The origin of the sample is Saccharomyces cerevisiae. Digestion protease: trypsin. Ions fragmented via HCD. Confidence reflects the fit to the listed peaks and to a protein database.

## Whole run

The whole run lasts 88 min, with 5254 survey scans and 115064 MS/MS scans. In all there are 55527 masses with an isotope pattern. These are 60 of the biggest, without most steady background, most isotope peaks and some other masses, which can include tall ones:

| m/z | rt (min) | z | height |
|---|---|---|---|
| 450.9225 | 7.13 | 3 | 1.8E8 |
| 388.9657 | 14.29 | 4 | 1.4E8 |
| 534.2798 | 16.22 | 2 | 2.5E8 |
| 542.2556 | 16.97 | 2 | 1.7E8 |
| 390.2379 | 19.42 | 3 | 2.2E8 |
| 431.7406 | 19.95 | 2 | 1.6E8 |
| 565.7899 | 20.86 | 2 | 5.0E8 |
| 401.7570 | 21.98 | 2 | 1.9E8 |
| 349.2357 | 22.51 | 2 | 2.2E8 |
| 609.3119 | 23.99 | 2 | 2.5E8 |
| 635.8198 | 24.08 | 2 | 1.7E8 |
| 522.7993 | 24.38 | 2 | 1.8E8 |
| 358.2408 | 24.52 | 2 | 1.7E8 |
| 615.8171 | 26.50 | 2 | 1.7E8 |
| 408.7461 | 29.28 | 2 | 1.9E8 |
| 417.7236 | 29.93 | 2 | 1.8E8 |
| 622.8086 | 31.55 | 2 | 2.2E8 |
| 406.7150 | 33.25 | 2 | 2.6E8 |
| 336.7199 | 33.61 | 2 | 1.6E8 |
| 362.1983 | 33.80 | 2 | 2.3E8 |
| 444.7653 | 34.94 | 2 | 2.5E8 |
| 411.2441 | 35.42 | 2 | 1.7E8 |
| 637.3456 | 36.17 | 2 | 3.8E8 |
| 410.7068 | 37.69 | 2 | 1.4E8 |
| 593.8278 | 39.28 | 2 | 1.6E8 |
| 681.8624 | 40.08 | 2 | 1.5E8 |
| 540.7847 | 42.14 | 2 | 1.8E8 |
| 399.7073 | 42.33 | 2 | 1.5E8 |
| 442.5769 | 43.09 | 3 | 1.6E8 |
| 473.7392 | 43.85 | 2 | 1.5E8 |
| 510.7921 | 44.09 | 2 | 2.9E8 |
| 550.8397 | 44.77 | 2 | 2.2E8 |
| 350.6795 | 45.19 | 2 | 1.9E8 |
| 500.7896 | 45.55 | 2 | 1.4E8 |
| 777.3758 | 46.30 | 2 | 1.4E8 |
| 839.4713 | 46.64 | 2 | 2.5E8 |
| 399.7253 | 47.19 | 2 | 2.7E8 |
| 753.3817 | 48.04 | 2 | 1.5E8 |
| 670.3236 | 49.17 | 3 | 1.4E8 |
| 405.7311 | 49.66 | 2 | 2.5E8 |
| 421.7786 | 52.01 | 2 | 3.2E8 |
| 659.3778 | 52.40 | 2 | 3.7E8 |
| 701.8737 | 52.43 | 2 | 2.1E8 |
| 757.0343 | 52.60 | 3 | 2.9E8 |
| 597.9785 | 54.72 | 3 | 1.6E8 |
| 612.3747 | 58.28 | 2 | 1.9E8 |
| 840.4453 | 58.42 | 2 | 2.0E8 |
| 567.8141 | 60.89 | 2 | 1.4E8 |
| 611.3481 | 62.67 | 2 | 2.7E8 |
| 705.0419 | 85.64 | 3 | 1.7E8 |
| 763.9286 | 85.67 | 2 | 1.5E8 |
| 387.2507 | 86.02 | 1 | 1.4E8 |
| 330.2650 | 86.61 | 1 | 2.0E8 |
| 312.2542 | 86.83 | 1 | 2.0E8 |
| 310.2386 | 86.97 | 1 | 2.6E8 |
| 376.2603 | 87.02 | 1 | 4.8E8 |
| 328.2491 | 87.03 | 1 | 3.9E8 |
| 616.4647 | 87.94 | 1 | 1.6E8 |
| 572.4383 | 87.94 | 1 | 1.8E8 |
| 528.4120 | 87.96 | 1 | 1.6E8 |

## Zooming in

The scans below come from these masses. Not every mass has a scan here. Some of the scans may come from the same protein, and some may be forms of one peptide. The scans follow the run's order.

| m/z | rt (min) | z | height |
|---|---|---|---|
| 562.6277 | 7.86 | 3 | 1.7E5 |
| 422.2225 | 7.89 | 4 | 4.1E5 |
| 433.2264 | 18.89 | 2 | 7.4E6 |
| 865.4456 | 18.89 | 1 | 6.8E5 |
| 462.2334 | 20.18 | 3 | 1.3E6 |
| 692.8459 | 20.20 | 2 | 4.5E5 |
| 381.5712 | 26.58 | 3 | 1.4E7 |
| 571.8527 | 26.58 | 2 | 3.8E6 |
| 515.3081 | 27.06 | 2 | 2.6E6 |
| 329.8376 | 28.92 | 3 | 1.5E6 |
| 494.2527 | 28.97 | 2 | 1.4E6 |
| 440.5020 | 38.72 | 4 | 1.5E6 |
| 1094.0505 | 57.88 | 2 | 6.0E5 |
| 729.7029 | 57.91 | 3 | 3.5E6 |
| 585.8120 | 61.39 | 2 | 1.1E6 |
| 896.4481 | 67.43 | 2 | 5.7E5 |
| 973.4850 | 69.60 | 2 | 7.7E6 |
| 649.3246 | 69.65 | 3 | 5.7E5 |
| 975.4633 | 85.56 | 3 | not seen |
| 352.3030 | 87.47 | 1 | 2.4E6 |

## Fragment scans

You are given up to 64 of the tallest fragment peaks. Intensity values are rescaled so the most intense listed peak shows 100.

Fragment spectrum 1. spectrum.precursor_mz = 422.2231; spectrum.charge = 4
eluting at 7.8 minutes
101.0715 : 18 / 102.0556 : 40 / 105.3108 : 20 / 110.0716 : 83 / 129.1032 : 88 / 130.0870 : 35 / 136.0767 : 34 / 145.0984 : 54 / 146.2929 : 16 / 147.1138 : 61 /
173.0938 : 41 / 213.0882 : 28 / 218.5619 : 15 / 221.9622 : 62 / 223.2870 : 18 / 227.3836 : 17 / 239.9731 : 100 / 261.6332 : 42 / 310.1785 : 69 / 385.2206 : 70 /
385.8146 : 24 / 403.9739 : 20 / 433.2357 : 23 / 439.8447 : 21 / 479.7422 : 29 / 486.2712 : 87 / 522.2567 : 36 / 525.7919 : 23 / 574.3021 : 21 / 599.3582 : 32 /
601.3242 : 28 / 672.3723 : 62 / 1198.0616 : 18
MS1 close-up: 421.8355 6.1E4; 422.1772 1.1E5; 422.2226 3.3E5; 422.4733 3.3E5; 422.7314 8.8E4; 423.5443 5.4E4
Top hit: RLDTLEHGKNPDYK - firm
Explained peaks:
ion	m/z
y1 +K	147.1138
y2 +Y	310.1785
y4 +PD	522.2567
y4 2+	261.6332
y8 2+	479.7422
b3 +RLD	385.2206
b4 +T	486.2712
b5 +L	599.3582
b7 2+ +EH	433.2357
b9 2+ +GK	525.7919
y1-H2O	129.1032
y1-NH3	130.0870
b10-NH3 2+	574.3021
internal PD	213.0882
immonium E	102.0556
immonium H	110.0716
immonium Y	136.0767

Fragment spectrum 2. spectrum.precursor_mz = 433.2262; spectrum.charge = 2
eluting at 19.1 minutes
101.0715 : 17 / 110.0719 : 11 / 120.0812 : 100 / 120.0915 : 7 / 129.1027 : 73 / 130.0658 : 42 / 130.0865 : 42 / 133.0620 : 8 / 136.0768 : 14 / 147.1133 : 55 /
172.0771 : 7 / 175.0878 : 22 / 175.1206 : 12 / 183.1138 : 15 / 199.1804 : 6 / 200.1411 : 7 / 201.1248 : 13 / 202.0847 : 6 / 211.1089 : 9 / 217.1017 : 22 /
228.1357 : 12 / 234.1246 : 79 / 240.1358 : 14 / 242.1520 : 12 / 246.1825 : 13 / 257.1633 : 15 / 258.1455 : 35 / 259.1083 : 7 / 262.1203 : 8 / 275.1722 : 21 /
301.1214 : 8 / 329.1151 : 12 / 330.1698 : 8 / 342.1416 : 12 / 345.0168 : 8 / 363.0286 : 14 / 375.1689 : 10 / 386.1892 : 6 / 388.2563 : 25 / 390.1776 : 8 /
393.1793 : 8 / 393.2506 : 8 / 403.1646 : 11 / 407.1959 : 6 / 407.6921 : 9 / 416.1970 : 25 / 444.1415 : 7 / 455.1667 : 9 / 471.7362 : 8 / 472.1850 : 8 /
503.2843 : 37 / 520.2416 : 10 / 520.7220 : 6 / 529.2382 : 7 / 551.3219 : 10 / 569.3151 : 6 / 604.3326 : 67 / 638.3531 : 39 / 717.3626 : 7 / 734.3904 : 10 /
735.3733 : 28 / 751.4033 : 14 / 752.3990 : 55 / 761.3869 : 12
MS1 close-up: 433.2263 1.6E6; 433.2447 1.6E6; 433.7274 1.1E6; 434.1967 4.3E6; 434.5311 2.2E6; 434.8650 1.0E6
Top hit: NFTDIQK - firm
Explained peaks:
ion	m/z
y1 +K	147.1133
y2 +Q	275.1722
y3 +I	388.2563
y4 +D	503.2843
y5 +T	604.3326
y6 +F	751.4033
b2 +NF	262.1203
y1-H2O	129.1027
y1-NH3	130.0865
y2-H2O	257.1633
y2-NH3	258.1455
a2	234.1246
internal TDI	330.1698
immonium Q	101.0715
immonium F	120.0812

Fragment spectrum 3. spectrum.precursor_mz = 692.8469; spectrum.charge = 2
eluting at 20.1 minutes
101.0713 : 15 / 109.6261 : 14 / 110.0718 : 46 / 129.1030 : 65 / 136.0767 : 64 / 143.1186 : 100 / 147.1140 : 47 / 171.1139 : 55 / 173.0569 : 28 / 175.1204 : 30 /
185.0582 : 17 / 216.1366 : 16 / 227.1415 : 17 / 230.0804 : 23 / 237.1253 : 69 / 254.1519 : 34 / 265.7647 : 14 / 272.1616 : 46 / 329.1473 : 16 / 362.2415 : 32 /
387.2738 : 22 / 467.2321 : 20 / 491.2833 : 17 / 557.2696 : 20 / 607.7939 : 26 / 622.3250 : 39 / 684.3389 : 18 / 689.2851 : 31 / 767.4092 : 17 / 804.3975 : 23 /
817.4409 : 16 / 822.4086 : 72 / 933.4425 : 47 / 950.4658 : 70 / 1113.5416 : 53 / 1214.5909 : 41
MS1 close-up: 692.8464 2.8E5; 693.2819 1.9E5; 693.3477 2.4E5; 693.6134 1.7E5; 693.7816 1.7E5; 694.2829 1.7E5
Top hit: GLTYQEAMESKK - firm
Explained peaks:
ion	m/z
y1 +K	147.1140
y3 +SK	362.2415
y4 +E	491.2833
y5 +M	622.3250
y7 +EA	822.4086
y8 +Q	950.4658
y9 +Y	1113.5416
y9 2+	557.2696
y10 +T	1214.5909
y10 2+	607.7939
b2 +GL	171.1139
b3 +T	272.1616
y1-H2O	129.1030
y7-H2O	804.3975
y8-NH3	933.4425
b3-H2O	254.1519
a2	143.1186
parent-NH3 2+	684.3389
internal SK	216.1366
internal QEA	329.1473
immonium Q	101.0713
immonium Y	136.0767

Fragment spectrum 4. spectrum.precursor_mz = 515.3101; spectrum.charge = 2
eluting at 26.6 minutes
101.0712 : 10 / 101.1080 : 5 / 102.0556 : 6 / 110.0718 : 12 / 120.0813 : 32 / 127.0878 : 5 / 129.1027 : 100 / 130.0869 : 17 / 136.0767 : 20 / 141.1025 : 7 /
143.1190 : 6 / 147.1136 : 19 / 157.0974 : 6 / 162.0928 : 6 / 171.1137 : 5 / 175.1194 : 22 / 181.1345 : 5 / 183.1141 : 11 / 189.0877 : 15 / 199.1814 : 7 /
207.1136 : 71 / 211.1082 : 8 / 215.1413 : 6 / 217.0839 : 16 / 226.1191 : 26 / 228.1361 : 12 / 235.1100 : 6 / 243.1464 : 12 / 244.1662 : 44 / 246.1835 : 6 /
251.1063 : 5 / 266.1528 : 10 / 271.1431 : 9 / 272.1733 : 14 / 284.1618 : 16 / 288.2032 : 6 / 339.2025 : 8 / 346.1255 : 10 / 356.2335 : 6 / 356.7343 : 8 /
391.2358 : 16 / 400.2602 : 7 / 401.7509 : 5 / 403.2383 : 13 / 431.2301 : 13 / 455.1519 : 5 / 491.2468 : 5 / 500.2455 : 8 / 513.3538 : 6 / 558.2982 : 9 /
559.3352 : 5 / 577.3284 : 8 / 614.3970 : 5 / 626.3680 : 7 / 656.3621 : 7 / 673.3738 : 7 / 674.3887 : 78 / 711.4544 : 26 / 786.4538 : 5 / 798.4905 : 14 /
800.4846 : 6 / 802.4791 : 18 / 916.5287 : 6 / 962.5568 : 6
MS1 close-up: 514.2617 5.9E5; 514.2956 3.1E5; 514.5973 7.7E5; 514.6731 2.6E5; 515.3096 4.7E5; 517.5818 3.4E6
Top hit: LNKPSVFPK - firm
Explained peaks:
ion	m/z
y1 +K	147.1136
y2 +P	244.1662
y3 +F	391.2358
y6 +PSV	674.3887
y7 +K	802.4791
y7 2+	401.7509
y8 +N	916.5287
b2 +LN	228.1361
b3 +K	356.2335
b7	786.4538
y1-H2O	129.1027
y1-NH3	130.0869
b2-NH3	211.1082
b3-NH3	339.2025
internal PSV-H2O	266.1528
internal PSV	284.1618
internal PSVF	431.2301
immonium K	101.1080
immonium F	120.0813

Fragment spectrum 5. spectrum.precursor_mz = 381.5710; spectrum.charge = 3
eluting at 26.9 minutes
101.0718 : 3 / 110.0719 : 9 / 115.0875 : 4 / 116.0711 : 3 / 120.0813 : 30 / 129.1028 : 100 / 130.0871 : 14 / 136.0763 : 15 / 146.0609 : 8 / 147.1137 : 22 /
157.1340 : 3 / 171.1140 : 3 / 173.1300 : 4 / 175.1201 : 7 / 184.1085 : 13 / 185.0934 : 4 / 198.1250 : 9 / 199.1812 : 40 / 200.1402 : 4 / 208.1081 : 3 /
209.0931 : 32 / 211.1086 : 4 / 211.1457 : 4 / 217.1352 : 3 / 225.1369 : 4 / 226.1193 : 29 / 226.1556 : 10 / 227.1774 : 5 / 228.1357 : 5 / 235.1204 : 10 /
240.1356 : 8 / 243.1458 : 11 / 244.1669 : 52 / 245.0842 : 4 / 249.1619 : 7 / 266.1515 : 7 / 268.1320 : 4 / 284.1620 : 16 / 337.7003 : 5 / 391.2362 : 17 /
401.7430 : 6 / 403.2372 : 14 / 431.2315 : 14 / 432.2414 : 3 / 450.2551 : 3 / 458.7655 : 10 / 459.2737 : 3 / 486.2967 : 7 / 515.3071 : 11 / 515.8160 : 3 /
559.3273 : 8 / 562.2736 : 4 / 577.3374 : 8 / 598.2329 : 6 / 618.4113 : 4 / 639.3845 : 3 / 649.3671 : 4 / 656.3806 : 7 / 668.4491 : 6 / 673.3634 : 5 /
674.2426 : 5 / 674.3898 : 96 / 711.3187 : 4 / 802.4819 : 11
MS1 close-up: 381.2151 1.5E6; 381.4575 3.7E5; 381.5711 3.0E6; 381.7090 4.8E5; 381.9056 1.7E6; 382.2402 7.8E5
Relative to scan 4, this peptide measures about 113.09 Da heavier. Shared peaks include scan 4's y1, y2, y3, y6, y7 and y7 2+.
Top hit: LLNKPSVFPK - firm
Explained peaks:
ion	m/z
y1 +K	147.1137
y2 +P	244.1669
y3 +F	391.2362
y5 +SV	577.3374
y6 +P	674.3898
y6 2+	337.7003
y7 +K	802.4819
y7 2+	401.7430
y8 2+ +N	458.7655
y9 2+ +L	515.3071
b2 +LL	227.1774
y1-H2O	129.1028
y1-NH3	130.0871
y5-H2O	559.3273
y6-H2O	656.3806
y8-NH3 2+	450.2551
b4-H2O 2+	226.1556
a2	199.1812
internal PS	185.0934
internal LN-CO	200.1402
internal LN	228.1357
internal NK	243.1458
internal PSV-H2O	266.1515
internal PSV	284.1620
internal PSVF	431.2315
immonium F	120.0813

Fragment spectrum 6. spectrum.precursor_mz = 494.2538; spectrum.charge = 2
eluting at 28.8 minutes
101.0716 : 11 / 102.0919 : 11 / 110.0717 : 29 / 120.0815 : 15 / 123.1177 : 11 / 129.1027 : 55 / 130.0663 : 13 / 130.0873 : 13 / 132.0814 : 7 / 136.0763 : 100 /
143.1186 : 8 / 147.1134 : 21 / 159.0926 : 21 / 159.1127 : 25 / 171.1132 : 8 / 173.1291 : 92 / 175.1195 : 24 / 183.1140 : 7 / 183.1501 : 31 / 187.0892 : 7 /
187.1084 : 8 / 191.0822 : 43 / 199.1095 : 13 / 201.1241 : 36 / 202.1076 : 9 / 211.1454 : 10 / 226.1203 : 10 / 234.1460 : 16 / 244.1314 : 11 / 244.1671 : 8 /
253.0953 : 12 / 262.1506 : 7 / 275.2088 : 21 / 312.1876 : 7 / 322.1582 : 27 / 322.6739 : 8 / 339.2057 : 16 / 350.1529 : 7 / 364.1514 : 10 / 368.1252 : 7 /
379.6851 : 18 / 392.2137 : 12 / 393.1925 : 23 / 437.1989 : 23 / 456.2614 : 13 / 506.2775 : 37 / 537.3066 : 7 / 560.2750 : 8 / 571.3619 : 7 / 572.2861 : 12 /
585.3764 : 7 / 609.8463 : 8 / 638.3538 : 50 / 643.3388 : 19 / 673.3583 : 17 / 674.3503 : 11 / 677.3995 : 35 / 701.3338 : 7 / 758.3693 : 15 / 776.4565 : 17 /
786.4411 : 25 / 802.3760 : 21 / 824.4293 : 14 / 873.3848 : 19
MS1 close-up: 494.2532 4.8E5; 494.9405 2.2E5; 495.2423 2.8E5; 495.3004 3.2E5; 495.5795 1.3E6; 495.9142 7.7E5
Top hit: YWTFDKK - firm
Explained peaks:
ion	m/z
y1 +K	147.1134
y2 +K	275.2088
y4 +FD	537.3066
y5 +T	638.3538
y6 +W	824.4293
b2 +YW	350.1529
y1-H2O	129.1027
y1-NH3	130.0873
a2	322.1582
internal TFD	364.1514
immonium F	120.0815
immonium Y	136.0763
immonium W	159.0926

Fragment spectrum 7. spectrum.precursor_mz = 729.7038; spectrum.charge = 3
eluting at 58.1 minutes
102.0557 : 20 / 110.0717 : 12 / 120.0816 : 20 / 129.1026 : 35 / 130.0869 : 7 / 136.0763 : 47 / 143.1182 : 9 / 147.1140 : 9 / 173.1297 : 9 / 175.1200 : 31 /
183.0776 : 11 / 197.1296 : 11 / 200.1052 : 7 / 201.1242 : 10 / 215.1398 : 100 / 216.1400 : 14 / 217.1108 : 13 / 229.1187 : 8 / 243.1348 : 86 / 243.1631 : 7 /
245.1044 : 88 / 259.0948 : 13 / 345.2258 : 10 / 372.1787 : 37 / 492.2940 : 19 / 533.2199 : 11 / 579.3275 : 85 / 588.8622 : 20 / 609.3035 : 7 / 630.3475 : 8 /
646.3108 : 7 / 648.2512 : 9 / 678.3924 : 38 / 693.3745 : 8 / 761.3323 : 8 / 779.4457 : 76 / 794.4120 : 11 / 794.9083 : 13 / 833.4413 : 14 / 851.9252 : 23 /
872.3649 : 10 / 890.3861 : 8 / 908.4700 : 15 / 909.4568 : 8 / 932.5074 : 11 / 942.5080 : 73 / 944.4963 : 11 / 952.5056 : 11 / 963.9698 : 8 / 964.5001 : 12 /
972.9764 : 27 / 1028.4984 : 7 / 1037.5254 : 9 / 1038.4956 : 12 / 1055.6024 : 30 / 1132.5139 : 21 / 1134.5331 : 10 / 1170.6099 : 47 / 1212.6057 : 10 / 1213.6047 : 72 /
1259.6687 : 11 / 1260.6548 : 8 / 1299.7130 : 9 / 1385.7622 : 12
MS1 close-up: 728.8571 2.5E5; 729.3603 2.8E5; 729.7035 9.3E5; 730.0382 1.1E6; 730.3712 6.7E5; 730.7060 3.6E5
Top hit: LEEIDSDSKDIYTVSFGIR - firm
Explained peaks:
ion	m/z
y1 +R	175.1200
y3 +GI	345.2258
y4 +F	492.2940
y5 +S	579.3275
y6 +V	678.3924
y7 +T	779.4457
y8 +Y	942.5080
y9 +I	1055.6024
y10 +D	1170.6099
y12 +SK	1385.7622
y12 2+	693.3745
y14 2+ +SD	794.4120
y15 2+ +D	851.9252
y16 2+ +I	908.4700
y17 2+ +E	972.9764
y18 2+ +E	1037.5254
b2 +LE	243.1348
b3 +E	372.1787
b10	1132.5139
y17-H2O 2+	963.9698
y18-H2O 2+	1028.4984
a2	215.1398
internal TV-CO	173.1297
internal TV	201.1242
internal ID	229.1187
internal EE	259.0948
immonium E	102.0557
immonium F	120.0816
immonium Y	136.0763
y14 2+ iso1	794.9083

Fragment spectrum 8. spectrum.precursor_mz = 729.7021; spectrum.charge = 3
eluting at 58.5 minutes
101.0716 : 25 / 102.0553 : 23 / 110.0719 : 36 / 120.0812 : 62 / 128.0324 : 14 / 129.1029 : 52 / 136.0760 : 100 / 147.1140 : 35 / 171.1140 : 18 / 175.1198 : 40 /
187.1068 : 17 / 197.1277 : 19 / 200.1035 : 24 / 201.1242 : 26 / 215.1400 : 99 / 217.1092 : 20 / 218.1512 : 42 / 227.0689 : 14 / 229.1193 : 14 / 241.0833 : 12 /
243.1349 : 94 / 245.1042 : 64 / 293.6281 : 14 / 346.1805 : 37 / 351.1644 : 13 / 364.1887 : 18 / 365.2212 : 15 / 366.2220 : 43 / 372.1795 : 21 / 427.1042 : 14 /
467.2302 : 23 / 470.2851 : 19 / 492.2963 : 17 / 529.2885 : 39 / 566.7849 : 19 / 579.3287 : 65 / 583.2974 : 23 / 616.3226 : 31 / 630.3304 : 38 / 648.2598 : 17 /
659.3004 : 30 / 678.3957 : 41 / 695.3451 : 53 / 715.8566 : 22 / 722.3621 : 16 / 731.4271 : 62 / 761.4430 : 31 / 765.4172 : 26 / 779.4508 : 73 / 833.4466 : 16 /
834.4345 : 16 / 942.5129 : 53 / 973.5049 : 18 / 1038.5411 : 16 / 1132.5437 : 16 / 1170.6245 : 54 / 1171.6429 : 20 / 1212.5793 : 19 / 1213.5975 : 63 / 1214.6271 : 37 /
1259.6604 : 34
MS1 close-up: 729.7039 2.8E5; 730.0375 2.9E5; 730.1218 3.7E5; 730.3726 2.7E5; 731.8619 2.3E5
The same precursor as scan 7 and at about the same time. The peaks in common include that scan's b3, y1, y4, y5, y6, y7, y8 and y10.
Top hit: LEEIDSDSKDIYTVSFGIR - firm
Explained peaks:
ion	m/z
y1 +R	175.1198
y4 +FGI	492.2963
y5 +S	579.3287
y6 +V	678.3957
y7 +T	779.4508
y8 +Y	942.5129
y10 +DI	1170.6245
b2 +LE	243.1349
b3 +E	372.1795
y7-H2O	761.4430
a2	215.1400
internal YTV-H2O	346.1805
internal YTV	364.1887
immonium E	102.0553
immonium F	120.0812
immonium Y	136.0760

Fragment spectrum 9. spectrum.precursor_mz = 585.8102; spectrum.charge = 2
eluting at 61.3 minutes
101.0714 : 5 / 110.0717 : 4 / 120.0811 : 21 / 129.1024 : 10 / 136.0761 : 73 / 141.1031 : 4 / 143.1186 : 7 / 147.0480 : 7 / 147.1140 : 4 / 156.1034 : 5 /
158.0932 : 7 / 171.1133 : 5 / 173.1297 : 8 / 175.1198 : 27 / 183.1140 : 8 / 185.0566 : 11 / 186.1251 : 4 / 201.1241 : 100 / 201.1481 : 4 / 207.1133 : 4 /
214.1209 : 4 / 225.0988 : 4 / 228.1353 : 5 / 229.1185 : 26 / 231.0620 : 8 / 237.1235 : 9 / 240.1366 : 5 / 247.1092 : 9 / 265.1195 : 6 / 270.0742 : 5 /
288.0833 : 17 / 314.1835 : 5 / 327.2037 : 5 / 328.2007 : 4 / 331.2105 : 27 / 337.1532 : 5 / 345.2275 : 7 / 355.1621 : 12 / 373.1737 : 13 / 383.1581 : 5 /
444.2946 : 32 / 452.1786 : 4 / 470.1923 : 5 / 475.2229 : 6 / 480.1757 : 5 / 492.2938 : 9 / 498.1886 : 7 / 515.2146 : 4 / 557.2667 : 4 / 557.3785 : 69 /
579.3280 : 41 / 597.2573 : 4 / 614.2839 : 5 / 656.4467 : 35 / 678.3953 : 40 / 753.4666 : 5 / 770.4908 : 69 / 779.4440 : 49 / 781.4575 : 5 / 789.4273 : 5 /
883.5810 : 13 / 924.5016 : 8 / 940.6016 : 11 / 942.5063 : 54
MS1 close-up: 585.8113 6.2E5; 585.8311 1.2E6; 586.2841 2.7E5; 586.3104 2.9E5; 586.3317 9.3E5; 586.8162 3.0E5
Compared with scan 8, this peptide measures about 1016.48 Da lighter. The peaks in common include scan 8's y1, y4, y5, y6, y7 and y8.
Top hit: DIYTVSFGIR - good
Explained peaks:
ion	m/z
y1 +R	175.1198
y3 +GI	345.2275
y4 +F	492.2938
y5 +S	579.3280
y6 +V	678.3953
y7 +T	779.4440
y8 +Y	942.5063
b2 +DI	229.1185
y1-NH3	158.0932
y3-NH3	328.2007
y8-H2O	924.5016
b4-H2O	475.2229
a2	201.1241
internal GI-CO	143.1186
internal GI	171.1133
internal YT-CO	237.1235
internal YT-H2O	247.1092
internal YT	265.1195
immonium F	120.0811
immonium Y	136.0761

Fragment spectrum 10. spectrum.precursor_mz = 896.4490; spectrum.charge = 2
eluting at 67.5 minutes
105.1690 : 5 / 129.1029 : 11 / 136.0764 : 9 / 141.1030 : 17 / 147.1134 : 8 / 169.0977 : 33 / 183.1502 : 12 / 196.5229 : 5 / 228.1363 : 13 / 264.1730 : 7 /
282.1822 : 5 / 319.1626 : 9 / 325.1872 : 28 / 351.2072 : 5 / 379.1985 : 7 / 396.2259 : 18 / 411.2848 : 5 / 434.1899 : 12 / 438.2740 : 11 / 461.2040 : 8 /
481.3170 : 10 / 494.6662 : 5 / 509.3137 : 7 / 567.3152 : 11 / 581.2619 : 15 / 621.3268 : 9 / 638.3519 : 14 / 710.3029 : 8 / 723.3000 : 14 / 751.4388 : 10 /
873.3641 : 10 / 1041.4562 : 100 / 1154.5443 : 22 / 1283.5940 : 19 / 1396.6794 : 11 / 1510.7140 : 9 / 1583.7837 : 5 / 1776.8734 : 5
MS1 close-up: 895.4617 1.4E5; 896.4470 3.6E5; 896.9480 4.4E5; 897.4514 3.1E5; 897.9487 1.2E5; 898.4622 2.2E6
Top hit: APLNLEIPAYEFDGDK - firm
Explained peaks:
ion	m/z
y1 +K	147.1134
y3 +GD	319.1626
y4 +D	434.1899
y5 +F	581.2619
y6 +E	710.3029
y7 +Y	873.3641
y9 +PA	1041.4562
y10 +I	1154.5443
y11 +E	1283.5940
y12 +L	1396.6794
y13 +N	1510.7140
b2 +AP	169.0977
b3 +L	282.1822
b4 +N	396.2259
b5 +L	509.3137
b6 +E	638.3519
b7 +I	751.4388
y1-H2O	129.1029
b3-H2O	264.1730
b4-NH3	379.1985
b6-NH3	621.3268
a2	141.1030
a5	481.3170
internal LN	228.1363
internal PLN	325.1872
internal PLNL	438.2740
internal PAYE	461.2040
internal PLNLE	567.3152
internal PAYEFD	723.3000
immonium Y	136.0764

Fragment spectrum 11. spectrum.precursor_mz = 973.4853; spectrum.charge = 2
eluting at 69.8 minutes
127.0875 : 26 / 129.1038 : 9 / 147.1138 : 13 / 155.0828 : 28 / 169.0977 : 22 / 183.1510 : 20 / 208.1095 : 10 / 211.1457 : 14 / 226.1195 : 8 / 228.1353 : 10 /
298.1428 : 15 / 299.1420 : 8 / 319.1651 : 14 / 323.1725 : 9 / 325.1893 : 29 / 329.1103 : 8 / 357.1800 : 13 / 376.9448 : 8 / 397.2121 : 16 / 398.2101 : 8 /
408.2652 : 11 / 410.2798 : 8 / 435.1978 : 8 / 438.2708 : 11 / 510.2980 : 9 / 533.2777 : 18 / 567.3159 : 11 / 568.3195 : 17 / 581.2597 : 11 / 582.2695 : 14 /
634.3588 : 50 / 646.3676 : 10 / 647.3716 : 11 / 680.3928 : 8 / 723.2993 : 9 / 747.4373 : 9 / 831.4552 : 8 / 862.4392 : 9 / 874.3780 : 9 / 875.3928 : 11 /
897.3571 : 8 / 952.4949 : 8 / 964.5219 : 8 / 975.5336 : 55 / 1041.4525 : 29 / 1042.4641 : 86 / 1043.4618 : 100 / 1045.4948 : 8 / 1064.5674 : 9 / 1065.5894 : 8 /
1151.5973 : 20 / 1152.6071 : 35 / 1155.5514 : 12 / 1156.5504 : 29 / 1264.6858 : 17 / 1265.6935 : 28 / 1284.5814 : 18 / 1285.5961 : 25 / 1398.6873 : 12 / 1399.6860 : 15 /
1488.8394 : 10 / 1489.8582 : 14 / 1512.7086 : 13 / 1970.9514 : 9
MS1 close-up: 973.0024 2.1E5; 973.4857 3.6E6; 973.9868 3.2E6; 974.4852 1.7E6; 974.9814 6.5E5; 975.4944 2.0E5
Compared with scan 10, the neutral mass is about 154.07 Da heavier. Shared peaks include that scan's y1, y3, y5 and y9. Shifted by that mass: scan 10's b2 to 323.1725 (b4 here).
Top hit: GPAPLNLEIPAYEFDGDK - good
Explained peaks:
ion	m/z
y1 +K	147.1138
y3 +GD	319.1651
y5 +FD	581.2597
y9	1041.4525
b2 +GP	155.0828
b3 +A	226.1195
b4 +P	323.1725
y1-H2O	129.1038
b3-H2O	208.1095
b6-NH3	533.2777
b7-NH3	646.3676
a2	127.0875

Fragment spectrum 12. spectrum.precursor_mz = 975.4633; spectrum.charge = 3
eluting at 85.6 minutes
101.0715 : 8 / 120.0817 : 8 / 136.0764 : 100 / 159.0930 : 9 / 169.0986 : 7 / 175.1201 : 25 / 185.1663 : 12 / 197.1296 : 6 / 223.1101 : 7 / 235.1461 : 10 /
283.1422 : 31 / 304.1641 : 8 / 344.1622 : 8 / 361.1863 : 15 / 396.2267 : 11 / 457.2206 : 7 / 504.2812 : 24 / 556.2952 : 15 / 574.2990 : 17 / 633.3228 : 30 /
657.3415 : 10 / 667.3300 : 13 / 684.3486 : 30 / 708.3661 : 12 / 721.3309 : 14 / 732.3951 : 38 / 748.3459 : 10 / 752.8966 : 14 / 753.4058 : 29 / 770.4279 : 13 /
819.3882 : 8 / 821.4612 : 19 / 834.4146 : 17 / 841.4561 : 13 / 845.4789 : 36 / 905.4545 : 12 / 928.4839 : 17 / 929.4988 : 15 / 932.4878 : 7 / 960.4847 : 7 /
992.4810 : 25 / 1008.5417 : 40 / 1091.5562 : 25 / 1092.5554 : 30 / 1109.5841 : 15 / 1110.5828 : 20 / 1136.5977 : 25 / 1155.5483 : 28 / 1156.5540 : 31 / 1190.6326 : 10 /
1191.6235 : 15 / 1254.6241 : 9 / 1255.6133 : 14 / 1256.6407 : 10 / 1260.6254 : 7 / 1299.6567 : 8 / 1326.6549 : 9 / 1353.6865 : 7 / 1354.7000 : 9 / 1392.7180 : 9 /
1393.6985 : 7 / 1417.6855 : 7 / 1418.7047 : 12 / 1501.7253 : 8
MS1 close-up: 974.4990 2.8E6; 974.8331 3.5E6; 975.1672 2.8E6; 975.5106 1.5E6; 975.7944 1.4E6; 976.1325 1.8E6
Top hit: VLPVM(ox)GSM(ox)IANDYDSYQYLVESIER - good
Explained peaks:
ion	m/z
y1 +R	175.1201
y2 +E	304.1641
y4 +SI	504.2812
y5 +E	633.3228
y6 +V	732.3951
y7 +L	845.4789
y8 +Y	1008.5417
y9 +Q	1136.5977
y10 +Y	1299.6567
y12 +DS	1501.7253
b9	960.4847
a2	185.1663
immonium Q	101.0715
immonium Y	136.0764

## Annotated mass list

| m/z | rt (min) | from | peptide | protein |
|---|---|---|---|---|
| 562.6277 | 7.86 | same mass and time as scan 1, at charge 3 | RLDTLEHGKNPDYK | FMP16 |
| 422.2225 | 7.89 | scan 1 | RLDTLEHGKNPDYK | FMP16 |
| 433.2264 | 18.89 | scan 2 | NFTDIQK | COQ5 |
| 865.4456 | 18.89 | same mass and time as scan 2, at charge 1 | NFTDIQK | COQ5 |
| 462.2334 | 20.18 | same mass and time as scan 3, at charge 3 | GLTYQEAMESKK | MRPL31 |
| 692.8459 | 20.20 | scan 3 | GLTYQEAMESKK | MRPL31 |
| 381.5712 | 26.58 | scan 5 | LLNKPSVFPK | MRPL31 |
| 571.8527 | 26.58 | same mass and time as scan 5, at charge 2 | LLNKPSVFPK | MRPL31 |
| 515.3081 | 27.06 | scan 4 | LNKPSVFPK | MRPL31 |
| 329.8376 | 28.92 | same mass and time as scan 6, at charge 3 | YWTFDKK | MRPL31 |
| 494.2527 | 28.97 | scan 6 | YWTFDKK | MRPL31 |
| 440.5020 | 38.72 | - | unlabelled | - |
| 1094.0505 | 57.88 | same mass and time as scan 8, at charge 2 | LEEIDSDSKDIYTVSFGIR | COQ5 |
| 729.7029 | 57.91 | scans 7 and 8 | LEEIDSDSKDIYTVSFGIR | COQ5 |
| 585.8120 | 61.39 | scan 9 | DIYTVSFGIR | COQ5 |
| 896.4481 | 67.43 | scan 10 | APLNLEIPAYEFDGDK | RIP1 |
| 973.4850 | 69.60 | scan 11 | GPAPLNLEIPAYEFDGDK | RIP1 |
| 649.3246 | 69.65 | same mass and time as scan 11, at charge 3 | GPAPLNLEIPAYEFDGDK | RIP1 |
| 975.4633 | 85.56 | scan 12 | VLPVM(ox)GSM(ox)IANDYDSYQYLVESIER | COQ5 |
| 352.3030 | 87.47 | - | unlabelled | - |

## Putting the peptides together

- Scans 2, 7, 8, 9 and 12: 4 peptides of 2-methoxy-6-polyprenyl-1,4-benzoquinol methylase, mitochondrial (COQ5, P49017). These scans cover residues 183-208 and 246-270 of its 307 residues.
- Scans 3, 4, 5 and 6: 4 peptides of Large ribosomal subunit protein mL60 (MRPL31, P14063). These scans cover residues 58-69, 80-89 and 99-105 of its 131 residues.
- Scans 10 and 11: 2 peptides of Cytochrome b-c1 complex subunit Rieske, mitochondrial (RIP1, P08067). These scans cover residues 194-211 of its 215 residues.